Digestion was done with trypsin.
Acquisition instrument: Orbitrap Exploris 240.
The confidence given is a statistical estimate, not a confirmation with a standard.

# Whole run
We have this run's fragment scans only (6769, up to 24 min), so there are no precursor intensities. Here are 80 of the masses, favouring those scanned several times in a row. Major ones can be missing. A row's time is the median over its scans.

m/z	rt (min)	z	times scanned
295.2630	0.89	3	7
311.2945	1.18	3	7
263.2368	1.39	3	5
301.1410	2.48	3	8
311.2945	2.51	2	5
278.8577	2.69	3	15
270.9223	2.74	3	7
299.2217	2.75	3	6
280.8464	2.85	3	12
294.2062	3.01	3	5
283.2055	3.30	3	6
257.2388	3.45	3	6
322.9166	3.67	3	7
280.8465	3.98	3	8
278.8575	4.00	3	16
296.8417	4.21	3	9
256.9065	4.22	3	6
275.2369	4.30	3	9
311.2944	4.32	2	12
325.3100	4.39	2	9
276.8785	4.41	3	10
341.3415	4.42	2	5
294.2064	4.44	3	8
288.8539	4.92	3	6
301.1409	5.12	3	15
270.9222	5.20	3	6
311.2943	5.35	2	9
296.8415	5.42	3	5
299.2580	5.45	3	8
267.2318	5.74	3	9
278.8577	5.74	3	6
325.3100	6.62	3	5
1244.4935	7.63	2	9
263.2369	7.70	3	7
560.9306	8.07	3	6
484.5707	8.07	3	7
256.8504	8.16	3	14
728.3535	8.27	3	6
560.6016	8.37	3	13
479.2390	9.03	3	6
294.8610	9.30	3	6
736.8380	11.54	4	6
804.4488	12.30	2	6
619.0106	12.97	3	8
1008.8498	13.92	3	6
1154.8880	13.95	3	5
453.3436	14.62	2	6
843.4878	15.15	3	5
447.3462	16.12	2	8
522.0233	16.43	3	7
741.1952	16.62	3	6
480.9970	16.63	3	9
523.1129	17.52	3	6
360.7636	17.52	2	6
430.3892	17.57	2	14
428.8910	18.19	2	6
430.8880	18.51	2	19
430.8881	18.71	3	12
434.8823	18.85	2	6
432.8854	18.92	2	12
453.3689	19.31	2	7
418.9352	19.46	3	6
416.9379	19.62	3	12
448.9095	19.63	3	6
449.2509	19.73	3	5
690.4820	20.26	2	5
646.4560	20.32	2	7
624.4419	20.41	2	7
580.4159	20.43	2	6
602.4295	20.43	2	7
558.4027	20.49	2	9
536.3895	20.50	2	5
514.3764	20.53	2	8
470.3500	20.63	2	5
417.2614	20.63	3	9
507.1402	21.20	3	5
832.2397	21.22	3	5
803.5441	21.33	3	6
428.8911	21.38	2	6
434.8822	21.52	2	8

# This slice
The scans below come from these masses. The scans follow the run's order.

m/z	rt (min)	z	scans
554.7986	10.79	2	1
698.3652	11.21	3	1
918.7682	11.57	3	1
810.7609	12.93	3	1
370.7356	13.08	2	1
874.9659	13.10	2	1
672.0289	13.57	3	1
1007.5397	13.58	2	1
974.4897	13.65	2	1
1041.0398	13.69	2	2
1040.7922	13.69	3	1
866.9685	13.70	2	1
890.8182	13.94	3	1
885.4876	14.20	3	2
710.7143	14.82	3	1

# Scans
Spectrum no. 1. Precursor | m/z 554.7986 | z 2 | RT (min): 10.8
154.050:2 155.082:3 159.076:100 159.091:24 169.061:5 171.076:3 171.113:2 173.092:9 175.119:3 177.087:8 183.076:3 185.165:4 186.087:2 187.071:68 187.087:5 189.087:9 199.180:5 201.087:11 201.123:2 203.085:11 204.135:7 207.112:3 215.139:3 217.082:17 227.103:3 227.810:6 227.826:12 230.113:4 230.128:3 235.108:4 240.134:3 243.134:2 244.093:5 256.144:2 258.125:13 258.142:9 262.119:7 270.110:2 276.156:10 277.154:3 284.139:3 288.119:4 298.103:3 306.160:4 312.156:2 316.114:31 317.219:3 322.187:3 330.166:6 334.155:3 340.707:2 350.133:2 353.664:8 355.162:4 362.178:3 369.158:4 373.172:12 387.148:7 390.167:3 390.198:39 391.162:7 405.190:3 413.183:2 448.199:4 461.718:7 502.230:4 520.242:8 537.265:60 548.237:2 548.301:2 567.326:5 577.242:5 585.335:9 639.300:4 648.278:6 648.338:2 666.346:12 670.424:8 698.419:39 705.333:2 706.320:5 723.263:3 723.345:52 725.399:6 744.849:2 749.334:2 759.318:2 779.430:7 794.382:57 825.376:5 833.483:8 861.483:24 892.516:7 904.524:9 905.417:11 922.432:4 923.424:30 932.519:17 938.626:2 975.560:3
Sequences that fit:
1. SELIEGYLGK | 0.75
Annotated peaks:
a2 189.087
y2 204.135
b2 217.082
b3-H2O 312.156
y3 317.219
b3 330.166
y6-H2O 648.338
y6 666.346
y7 779.430
y8 892.516
Likely also present: RVEISIYAAS (2+, m/z 554.80): y2 177.087, b5 585.335, b6 698.419, b7 861.483, b8 932.519

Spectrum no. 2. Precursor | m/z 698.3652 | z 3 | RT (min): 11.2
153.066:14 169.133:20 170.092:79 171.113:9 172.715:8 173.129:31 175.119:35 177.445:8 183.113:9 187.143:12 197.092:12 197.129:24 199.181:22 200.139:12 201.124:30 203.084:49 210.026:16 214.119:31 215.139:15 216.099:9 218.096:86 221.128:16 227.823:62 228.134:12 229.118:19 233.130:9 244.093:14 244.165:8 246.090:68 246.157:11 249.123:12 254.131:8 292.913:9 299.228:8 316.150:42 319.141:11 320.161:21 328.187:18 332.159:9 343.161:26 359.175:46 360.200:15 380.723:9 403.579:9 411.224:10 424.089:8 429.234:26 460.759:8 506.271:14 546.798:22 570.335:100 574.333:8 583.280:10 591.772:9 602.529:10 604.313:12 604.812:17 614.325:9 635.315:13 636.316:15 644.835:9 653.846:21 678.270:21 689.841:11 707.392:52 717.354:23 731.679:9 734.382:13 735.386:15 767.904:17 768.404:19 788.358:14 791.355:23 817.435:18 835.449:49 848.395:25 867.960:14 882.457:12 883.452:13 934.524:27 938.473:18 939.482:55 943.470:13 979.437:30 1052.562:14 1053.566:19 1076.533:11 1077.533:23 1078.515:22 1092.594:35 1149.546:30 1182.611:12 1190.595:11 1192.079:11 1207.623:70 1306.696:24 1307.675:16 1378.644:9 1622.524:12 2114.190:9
Sequences that fit:
1. NMITVDLVDGTVQHPINAR | 0.99
Annotated peaks:
y1 175.119
a2 218.096
b2 246.090
y2 246.157
internal TVD 316.150
internal VDL 328.187
b3 359.175
y3 360.200
internal ITVD 429.234
y10++ 546.798
y5 570.335
y11++ 604.313
y11++ M+1 604.812
y12-H2O++ 644.835
y12++ 653.846
y6 707.392
y14++ 767.904
y14++ M+1 768.404
y15++ 817.435
y7 835.449
y16++ 867.960
y8 934.524
y10 1092.594
y11-NH3 1190.595
y11 1207.623
y12 1306.696

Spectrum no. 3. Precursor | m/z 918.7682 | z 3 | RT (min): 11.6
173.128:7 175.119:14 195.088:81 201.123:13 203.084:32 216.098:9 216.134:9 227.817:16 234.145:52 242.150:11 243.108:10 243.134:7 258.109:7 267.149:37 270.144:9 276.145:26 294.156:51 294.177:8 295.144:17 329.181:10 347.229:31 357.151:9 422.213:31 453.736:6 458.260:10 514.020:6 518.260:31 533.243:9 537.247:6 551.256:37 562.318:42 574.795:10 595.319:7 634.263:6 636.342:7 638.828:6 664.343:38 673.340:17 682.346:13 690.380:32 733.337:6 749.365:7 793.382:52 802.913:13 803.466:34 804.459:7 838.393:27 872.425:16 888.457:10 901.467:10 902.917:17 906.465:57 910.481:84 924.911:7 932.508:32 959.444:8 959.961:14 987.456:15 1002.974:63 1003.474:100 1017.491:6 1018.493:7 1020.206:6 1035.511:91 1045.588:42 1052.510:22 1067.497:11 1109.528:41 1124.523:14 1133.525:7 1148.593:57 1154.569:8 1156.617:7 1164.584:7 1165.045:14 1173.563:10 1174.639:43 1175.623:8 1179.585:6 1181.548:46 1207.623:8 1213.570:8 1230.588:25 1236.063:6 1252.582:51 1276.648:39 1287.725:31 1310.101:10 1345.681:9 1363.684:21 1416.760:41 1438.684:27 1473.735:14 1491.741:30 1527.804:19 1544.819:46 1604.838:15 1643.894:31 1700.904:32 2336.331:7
Sequences that fit:
1. FFNQNVSLEGRVGFGDDYNTYGVR | 0.99
Annotated peaks:
y1 175.119
a2 267.149
b2 295.144
b4 537.247
y5 595.319
b5-NH3 634.263
b6-NH3 733.337
y15++ 838.393
y7 872.425
y16++ 902.917
y8 987.456
y18++ 1002.974
y18++ M+1 1003.474
y19++ 1052.510
y20++ 1109.528
y21-NH3++ 1165.045
y21++ 1173.563
y22++ 1230.588

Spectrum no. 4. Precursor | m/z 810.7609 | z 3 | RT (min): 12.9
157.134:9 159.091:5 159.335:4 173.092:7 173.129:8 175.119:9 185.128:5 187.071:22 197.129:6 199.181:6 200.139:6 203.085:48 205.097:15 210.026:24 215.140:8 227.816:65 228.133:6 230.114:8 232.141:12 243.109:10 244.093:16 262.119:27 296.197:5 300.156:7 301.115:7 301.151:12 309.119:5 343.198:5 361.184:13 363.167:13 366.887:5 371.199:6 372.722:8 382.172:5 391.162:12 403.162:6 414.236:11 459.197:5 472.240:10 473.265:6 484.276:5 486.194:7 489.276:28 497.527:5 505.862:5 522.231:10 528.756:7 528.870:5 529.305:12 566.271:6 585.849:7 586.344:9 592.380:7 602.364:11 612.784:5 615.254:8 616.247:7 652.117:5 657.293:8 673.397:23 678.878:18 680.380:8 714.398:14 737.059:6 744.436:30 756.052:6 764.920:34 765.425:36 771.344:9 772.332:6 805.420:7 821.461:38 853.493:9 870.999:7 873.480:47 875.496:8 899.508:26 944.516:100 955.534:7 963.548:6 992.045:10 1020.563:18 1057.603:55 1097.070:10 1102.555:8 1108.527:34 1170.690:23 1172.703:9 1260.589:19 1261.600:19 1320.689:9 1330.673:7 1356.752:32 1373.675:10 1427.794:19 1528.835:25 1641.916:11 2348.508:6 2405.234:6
Sequences that fit:
1. FGGEGGQGVITAGEILAEAAIKEGR | 0.99
Annotated peaks:
internal LA-CO 157.134
internal TA 173.092
y1 175.119
internal LA 185.128
internal GE 187.071
internal IT-H2O 197.129
b2 205.097
internal IT 215.140
internal TAG 230.114
y2 232.141
internal GGQ 243.109
internal GGE 244.093
b3 262.119
internal GEI 300.156
internal GGEG 301.115
internal ITAG 343.198
y3 361.184
a4 363.167
y7++ 372.722
b4 391.162
y4 489.276
y10++ 529.305
y11++ 585.849
y5 602.364
b7-H2O 615.254
y6 673.397
y13++ 678.878
y14++ 714.398
y7 744.436
y15++ 764.920
y15++ M+1 765.425
b9-H2O 771.344
b9-NH3 772.332
y16++ 821.461
y17++ 870.999
y8 873.480
y18++ 899.508
y9 944.516
y20++ 992.045
y21++ 1020.563
y10 1057.603
y11 1170.690
b14 1260.589
b14 M+1 1261.600
y13 1356.752
b15 1373.675
y14 1427.794
y15 1528.835
y16 1641.916

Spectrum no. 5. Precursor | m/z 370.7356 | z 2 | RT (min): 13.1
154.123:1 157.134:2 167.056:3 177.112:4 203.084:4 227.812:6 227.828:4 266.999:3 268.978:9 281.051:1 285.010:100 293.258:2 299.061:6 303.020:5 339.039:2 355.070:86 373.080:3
Sequences that fit: none found

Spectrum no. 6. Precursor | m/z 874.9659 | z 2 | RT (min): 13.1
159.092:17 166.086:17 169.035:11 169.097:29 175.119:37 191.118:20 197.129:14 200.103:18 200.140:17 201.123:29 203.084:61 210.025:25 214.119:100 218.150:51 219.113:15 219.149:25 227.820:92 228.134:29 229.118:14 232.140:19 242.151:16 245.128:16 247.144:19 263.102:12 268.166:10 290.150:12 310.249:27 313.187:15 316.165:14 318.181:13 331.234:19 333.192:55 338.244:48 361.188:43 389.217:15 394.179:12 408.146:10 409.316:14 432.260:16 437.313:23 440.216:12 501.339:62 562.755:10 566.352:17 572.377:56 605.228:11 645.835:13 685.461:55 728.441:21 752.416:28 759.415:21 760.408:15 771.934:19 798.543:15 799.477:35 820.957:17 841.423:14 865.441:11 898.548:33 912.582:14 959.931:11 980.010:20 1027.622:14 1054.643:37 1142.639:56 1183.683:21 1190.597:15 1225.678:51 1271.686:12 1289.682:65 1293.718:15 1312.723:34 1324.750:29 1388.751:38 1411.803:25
Sequences that fit:
1. AAAFVM[+15.9949]DDNILAGLIAK | 0.99
Annotated peaks:
y2-H2O 200.140
y2-NH3 201.123
b3 214.119
y2 218.150
internal LAG 242.151
internal AAF 290.150
internal AFV 318.181
y3 331.234
a4 333.192
b4 361.188
internal AAFV 389.217
internal FVM[+15.9949] 394.179
y5 501.339
y6 572.377
y7 685.461
y14-H2O++ 759.415
y8 798.543
y9 912.582
y10 1027.622
y11 1142.639
y12-CH4SO 1225.678
y12 1289.682
y13-CH4SO 1324.750
y13 1388.751

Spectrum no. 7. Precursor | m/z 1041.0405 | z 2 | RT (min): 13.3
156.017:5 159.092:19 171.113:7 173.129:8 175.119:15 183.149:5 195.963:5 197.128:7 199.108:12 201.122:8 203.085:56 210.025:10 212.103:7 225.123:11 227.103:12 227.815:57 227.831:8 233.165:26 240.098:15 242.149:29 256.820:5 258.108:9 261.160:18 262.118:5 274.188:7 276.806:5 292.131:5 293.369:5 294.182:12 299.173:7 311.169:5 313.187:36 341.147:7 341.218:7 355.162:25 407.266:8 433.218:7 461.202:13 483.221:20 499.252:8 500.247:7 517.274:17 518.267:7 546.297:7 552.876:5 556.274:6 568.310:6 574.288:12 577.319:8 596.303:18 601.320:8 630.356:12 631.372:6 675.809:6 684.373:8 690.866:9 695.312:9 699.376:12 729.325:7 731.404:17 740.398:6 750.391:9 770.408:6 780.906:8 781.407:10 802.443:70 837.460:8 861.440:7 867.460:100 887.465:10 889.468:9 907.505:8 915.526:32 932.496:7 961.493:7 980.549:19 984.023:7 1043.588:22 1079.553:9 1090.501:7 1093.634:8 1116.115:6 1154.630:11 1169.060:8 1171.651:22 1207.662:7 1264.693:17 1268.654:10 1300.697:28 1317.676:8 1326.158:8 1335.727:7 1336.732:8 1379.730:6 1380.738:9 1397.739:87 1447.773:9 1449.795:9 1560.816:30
Sequences that fit:
1. FLEQNNAGNIIPSFELFK | 0.99
Annotated peaks:
a2 233.165
b2 261.160
y2 294.182
y3 407.266
b4-H2O 500.247
b4 518.267
b6-NH3 729.325
y6 770.408
y7 867.460
y8 980.549
y9 1093.634
y10 1207.662
y11 1264.693
y12 1335.727
y12 M+1 1336.732
y13 1449.795

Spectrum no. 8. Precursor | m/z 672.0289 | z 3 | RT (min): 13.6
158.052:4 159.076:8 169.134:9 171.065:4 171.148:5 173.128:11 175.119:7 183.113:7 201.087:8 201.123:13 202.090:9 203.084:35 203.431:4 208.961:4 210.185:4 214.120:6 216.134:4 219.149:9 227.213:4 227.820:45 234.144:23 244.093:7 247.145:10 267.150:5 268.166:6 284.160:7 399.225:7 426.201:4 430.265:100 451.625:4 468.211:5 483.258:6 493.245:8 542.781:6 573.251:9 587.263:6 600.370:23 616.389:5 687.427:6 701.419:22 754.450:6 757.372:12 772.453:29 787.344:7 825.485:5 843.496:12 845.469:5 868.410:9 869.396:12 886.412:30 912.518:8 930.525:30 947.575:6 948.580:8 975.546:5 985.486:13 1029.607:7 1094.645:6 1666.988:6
Sequences that fit:
1. VTENEIAEVVSAATGIPVSK | 0.99
Annotated peaks:
internal SA 159.076
a2 173.128
b2-H2O 183.113
internal AE 201.087
b2 201.123
y2-H2O 216.134
y2 234.144
internal EN 244.093
internal GIP 268.166
internal PVS 284.160
internal AEVV 399.225
b4-H2O 426.201
y4 430.265
b5 573.251
y6 600.370
y7 701.419
y8-H2O 754.450
b7 757.372
y8 772.453
y9-H2O 825.485
y9 843.496
b8-H2O 868.410
b8 886.412
y10-H2O 912.518
y10 930.525
b9 985.486

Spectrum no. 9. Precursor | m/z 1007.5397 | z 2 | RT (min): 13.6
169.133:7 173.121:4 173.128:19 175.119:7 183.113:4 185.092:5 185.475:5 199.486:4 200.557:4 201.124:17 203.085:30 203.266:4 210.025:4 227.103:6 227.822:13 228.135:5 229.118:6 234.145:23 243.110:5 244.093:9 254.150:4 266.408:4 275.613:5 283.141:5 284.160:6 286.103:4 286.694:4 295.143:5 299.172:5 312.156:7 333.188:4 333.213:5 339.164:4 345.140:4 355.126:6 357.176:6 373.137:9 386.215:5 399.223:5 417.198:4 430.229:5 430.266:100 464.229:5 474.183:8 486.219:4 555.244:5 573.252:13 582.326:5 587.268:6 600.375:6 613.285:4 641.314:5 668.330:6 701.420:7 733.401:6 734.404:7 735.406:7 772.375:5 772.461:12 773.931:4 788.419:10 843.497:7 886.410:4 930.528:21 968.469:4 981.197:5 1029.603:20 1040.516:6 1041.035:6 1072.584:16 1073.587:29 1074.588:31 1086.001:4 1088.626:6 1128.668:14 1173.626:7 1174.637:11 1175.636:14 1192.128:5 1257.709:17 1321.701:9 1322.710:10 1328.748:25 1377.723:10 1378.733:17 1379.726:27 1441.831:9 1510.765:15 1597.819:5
Same neutral mass as scan 8, in a different charge state and at about the same time. Recurring here: scan 8's b8, y2, y4, y6, y7, y8, y9 and y10.
Sequences that fit:
1. VTENEIAEVVSAATGIPVSK | 0.99
Annotated peaks:
a2 173.128
b2-H2O 183.113
b2 201.124
y2 234.145
internal PVS 284.160
b3-H2O 312.156
y3 333.213
internal NEI-H2O 339.164
internal TEN 345.140
internal ENE-H2O 355.126
internal NEI 357.176
internal ENE 373.137
internal AEVV 399.223
y4 430.266
internal TENE 474.183
internal ENEI 486.219
b5-H2O 555.244
b5 573.252
y6 600.375
b6-H2O 668.330
y7 701.420
y8 772.461
y9 843.497
b8 886.410
y10 930.528
b9-NH3 968.469
y11 1029.603
y12 1128.668
y13 1257.709
y14 1328.748
y15 1441.831

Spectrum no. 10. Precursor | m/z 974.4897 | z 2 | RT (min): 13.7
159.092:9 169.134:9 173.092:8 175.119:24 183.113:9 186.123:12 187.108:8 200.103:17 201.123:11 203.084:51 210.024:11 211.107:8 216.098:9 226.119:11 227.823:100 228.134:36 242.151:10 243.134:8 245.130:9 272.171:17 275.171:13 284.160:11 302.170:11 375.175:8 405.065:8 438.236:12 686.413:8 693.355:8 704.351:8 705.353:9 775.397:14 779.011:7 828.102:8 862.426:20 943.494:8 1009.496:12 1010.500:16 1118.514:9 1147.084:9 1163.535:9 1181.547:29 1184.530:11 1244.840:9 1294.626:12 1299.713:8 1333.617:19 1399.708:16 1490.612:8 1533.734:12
Sequences that fit:
1. TSLLSLSQDFDGFVYGAK | 0.90
Annotated peaks:
y2-NH3 201.123
y3 275.171
b3-H2O 284.160
b3 302.170
y4 438.236
y10 1118.514
y12 1333.617
y14 1533.734

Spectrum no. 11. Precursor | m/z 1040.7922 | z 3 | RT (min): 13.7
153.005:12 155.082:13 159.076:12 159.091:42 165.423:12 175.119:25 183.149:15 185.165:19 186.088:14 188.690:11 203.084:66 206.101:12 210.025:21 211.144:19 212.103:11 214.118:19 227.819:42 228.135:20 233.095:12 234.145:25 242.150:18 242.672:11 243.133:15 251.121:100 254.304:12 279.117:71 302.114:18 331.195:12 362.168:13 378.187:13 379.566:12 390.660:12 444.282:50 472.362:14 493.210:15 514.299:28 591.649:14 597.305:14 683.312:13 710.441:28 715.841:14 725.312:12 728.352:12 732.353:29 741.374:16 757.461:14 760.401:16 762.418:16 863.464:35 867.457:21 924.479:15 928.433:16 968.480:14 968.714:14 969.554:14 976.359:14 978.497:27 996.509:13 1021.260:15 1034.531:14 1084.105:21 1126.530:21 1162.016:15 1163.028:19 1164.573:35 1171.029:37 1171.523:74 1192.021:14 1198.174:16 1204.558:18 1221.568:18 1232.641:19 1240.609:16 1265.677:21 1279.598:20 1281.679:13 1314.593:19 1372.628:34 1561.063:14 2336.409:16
Sequences that fit:
1. MFVDWTPYLGHDYTDDWDTTFPIER | 0.99
Annotated peaks:
immonium W 159.091
y1 175.119
a2 251.121
b2 279.117
b3 378.187
b4 493.210
y4 514.299
y6 762.418
y7 863.464
y8 978.497
y19-H2O++ 1162.016
y9 1164.573
y19++ 1171.029
y19++ M+1 1171.523
y20++ 1221.568
y10 1279.598
y21++ 1314.593

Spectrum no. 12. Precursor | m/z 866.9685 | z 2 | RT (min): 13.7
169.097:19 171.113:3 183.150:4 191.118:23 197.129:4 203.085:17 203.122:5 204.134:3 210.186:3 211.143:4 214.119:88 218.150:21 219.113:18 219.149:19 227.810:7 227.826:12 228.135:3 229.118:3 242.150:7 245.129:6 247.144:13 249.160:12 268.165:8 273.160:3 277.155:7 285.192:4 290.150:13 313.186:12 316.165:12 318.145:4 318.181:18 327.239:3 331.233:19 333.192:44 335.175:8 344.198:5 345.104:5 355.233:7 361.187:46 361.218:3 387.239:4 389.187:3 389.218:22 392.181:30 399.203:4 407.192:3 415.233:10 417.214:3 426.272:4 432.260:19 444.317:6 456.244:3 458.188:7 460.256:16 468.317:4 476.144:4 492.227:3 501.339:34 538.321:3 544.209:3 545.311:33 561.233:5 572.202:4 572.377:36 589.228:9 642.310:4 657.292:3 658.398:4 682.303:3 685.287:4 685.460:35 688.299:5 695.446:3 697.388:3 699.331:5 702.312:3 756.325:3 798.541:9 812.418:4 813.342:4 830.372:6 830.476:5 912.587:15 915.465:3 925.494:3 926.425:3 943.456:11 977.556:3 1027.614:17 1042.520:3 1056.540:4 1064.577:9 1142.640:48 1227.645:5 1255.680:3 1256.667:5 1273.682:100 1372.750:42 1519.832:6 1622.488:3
Against scan 6, the neutral mass is about 15.99 Da lighter. Recurring here: that scan's y3, y5, y6, y7, y8, y9, y10 and y11. Shifted by that mass: that scan's y12 to 1273.682, y13 to 1372.750.
Sequences that fit:
1. AAAFVMDDNILAGLIAK | 0.99
Annotated peaks:
internal GL 171.113
internal AF-CO 191.118
b3 214.119
y2 218.150
internal AF 219.113
internal FV-CO 219.149
internal NI 228.135
internal LAG 242.150
internal FV 247.144
internal AAF 290.150
internal AFV 318.181
y3 331.233
a4 333.192
internal DDN 345.104
internal ILAG 355.233
b4 361.187
internal AAFV 389.218
a5 432.260
y4 444.317
internal DNIL 456.244
internal DDNI 458.188
b5 460.256
internal MDDN 476.144
y5 501.339
y6 572.377
y7 685.460
y8 798.541
y9 912.587
y10 1027.614
y11 1142.640
y12-H2O 1255.680
y12 1273.682
y13 1372.750
y14 1519.832

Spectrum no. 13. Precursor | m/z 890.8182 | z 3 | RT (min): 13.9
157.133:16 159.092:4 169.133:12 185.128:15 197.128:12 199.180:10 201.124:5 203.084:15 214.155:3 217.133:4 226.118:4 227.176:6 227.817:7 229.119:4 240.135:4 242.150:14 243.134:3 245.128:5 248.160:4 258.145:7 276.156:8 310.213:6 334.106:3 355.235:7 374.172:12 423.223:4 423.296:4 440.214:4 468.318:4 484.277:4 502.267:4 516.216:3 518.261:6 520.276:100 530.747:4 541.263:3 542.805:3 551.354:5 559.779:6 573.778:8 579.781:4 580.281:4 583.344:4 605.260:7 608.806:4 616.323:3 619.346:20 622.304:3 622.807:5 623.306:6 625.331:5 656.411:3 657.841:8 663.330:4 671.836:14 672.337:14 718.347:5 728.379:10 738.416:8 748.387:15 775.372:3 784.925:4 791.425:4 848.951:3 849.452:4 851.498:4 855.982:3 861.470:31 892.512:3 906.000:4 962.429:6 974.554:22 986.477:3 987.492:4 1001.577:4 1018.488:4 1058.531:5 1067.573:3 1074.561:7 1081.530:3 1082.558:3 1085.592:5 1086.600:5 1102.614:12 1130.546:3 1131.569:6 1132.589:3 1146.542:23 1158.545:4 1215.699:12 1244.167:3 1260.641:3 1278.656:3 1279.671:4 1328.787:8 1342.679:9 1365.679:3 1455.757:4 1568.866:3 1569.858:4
Sequences that fit:
1. IASGEM[+15.9949]LGKDQPVILQLLEVPFEK | 0.99
Annotated peaks:
a2 157.133
internal PV-CO 169.133
b2 185.128
internal PV 197.128
internal IL-CO 199.180
internal LQ-CO 214.155
internal PF-CO 217.133
internal QP 226.118
internal IL 227.176
internal LQ 242.150
internal LE 243.134
internal PF 245.128
y2-H2O 258.145
y2 276.156
internal PVI 310.213
internal GEM[+15.9949] 334.106
internal ILQ 355.235
internal PFE 374.172
y3 423.223
internal PVIL 423.296
b5-H2O 440.214
internal ILQL 468.318
internal QLLE 484.277
y4-H2O 502.267
y4 520.276
b6-CH4SO 541.263
y9-H2O++ 542.805
internal PVILQ 551.354
b11++ 573.778
b6 605.260
y5 619.346
b12++ 622.304
b13-NH3++ 663.330
b13++ 671.836
b13++ M+1 672.337
b7 718.347
b14++ 728.379
y6 748.387
b8 775.372
b15++ 784.925
b16++ 848.951
b16++ M+1 849.452
y7 861.470
y8 974.554
b10 1018.488
b20-NH3++ 1067.573
y9-NH3 1085.592
y9-NH3 M+1 1086.600
y9 1102.614
b11 1146.542
y10 1215.699
y11 1328.787
b13 1342.679
b14 1455.757
Likely also present: EVPGAPSQNVEVVSFGPWSLDLSTR (3+, m/z 891.12): b2 229.119, y7 791.425, y9 1074.561, y11 1278.656, y12 1365.679

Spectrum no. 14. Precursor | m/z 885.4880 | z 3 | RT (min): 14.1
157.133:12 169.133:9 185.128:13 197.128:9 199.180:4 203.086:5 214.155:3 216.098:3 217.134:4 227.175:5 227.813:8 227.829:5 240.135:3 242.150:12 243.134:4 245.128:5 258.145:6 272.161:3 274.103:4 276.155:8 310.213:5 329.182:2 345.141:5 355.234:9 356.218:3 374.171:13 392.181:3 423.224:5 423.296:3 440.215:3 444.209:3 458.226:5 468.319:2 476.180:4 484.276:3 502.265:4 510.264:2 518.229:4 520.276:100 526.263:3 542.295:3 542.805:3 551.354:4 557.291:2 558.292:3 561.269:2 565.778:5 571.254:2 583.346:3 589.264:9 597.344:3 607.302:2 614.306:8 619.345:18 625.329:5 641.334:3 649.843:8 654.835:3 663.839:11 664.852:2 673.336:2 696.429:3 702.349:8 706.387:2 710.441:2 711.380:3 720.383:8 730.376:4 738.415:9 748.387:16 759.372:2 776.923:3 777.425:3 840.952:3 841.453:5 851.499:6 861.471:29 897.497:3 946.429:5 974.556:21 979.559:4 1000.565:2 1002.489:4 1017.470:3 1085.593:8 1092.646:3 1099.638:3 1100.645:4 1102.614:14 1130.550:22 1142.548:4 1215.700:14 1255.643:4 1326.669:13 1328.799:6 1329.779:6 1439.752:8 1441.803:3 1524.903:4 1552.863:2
Compared with scan 13, this peptide measures about 15.99 Da lighter. The peaks in common include that scan's y3, y4, y5, y6, y7, y8, y9 and y10. Shifted by that mass: that scan's b6 to 589.264, b7 to 702.349, b8 to 759.372, b10 to 1002.489, b11 to 1130.550.
Sequences that fit:
1. IASGEMLGKDQPVILQLLEVPFEK | 0.99
Annotated peaks:
a2 157.133
internal PV-CO 169.133
b2 185.128
internal PV 197.128
internal IL-CO 199.180
internal LQ-CO 214.155
internal ASG 216.098
internal PF-CO 217.134
internal IL 227.175
internal LQ 242.150
internal LE 243.134
internal PF 245.128
y2-H2O 258.145
b3 272.161
internal SGE 274.103
y2 276.155
internal PVI 310.213
b4 329.182
internal ASGE 345.141
internal ILQ 355.234
internal LLE 356.218
internal PFE 374.171
y3 423.224
internal PVIL 423.296
b5-H2O 440.215
b5 458.226
internal ILQL 468.319
internal QLLE 484.276
y4-H2O 502.265
y4 520.276
y9-H2O++ 542.805
internal PVILQ 551.354
a6 561.269
b11++ 565.778
b6-H2O 571.254
b6 589.264
b12++ 614.306
y5 619.345
b13-H2O++ 654.835
b13++ 663.839
b7 702.349
b14-H2O++ 711.380
b14++ 720.383
y6-H2O 730.376
y6 748.387
b8 759.372
b15++ 776.923
b15++ M+1 777.425
b16++ 840.952
b16++ M+1 841.453
y7 861.471
b17++ 897.497
y8 974.556
b10 1002.489
y9-NH3 1085.593
y9 1102.614
b11 1130.550
y10 1215.700
b13 1326.669
b14 1439.752
y13 1524.903

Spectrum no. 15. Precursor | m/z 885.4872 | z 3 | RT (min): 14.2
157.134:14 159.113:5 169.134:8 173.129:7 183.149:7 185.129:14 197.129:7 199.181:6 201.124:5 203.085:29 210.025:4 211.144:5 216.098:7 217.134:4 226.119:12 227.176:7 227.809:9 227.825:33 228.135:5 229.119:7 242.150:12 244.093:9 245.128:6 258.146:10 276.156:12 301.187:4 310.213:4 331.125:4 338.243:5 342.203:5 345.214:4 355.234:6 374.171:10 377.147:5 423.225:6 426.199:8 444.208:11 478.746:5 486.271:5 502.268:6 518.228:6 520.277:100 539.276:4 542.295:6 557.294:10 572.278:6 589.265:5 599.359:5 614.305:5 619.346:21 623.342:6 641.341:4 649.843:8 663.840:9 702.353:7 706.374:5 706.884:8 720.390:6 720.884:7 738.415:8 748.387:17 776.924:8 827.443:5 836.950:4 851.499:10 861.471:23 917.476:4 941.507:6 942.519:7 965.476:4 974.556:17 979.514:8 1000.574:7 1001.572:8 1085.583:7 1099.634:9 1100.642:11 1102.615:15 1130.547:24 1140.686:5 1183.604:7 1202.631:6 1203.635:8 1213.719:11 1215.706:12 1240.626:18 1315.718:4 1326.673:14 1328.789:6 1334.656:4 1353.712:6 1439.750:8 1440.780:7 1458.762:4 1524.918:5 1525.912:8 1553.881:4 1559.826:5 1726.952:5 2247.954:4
The same precursor as scan 14 and at about the same time. Shared peaks include scan 14's y4, y5, y6, y7, y8, y9, y10 and y13.
Sequences that fit:
1. IASGEMLGKDQPVILQLLEVPFEK | 0.99
Annotated peaks:
a2 157.134
internal PV-CO 169.134
b2 185.129
internal PV 197.129
internal IL-CO 199.181
internal EV-CO 201.124
internal ASG 216.098
internal PF-CO 217.134
internal QP 226.119
internal IL 227.176
internal EV 229.119
internal LQ 242.150
internal DQ 244.093
internal PF 245.128
y2-H2O 258.146
y2 276.156
internal PVI 310.213
internal LEV 342.203
internal ILQ 355.234
internal PFE 374.171
y3 423.225
y4-H2O 502.268
y4 520.277
b6 589.265
b12++ 614.305
y5 619.346
b13++ 663.840
b7 702.353
b14++ 720.390
y6 748.387
b15++ 776.924
y7 861.471
y8 974.556
y9-NH3 1085.583
y9 1102.615
b11 1130.547
y10 1215.706
b13 1326.673
y11 1328.789
b14 1439.750
y13 1524.918
y13 M+1 1525.912

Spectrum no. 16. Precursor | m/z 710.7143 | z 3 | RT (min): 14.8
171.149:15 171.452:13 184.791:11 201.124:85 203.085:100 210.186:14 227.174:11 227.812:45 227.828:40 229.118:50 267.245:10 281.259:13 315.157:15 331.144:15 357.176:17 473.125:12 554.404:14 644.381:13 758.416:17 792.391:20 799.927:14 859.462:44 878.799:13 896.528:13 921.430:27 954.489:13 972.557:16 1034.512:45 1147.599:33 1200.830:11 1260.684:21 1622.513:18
Sequences that fit:
1. DILATIDQLLLEADTDKSR | 0.90
Annotated peaks:
a2 201.124
internal IL 227.174
b2 229.118
internal IDQ 357.176
y7 792.391
y14-H2O++ 799.927
y15++ 859.462
y8 921.430
y9 1034.512
y10 1147.599
y11 1260.684

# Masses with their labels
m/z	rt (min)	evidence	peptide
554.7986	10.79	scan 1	SELIEGYLGK (uncertain)
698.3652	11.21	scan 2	NMITVDLVDGTVQHPINAR
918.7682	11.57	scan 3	FFNQNVSLEGRVGFGDDYNTYGVR
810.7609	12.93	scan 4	FGGEGGQGVITAGEILAEAAIKEGR
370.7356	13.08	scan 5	no label
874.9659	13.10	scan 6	AAAFVM[+15.9949]DDNILAGLIAK
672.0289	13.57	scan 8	VTENEIAEVVSAATGIPVSK
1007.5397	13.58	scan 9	VTENEIAEVVSAATGIPVSK
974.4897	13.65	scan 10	TSLLSLSQDFDGFVYGAK
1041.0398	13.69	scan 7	FLEQNNAGNIIPSFELFK
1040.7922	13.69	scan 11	MFVDWTPYLGHDYTDDWDTTFPIER
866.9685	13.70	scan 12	AAAFVMDDNILAGLIAK
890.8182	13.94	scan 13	IASGEM[+15.9949]LGKDQPVILQLLEVPFEK
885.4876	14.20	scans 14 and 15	IASGEMLGKDQPVILQLLEVPFEK
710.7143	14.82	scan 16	DILATIDQLLLEADTDKSR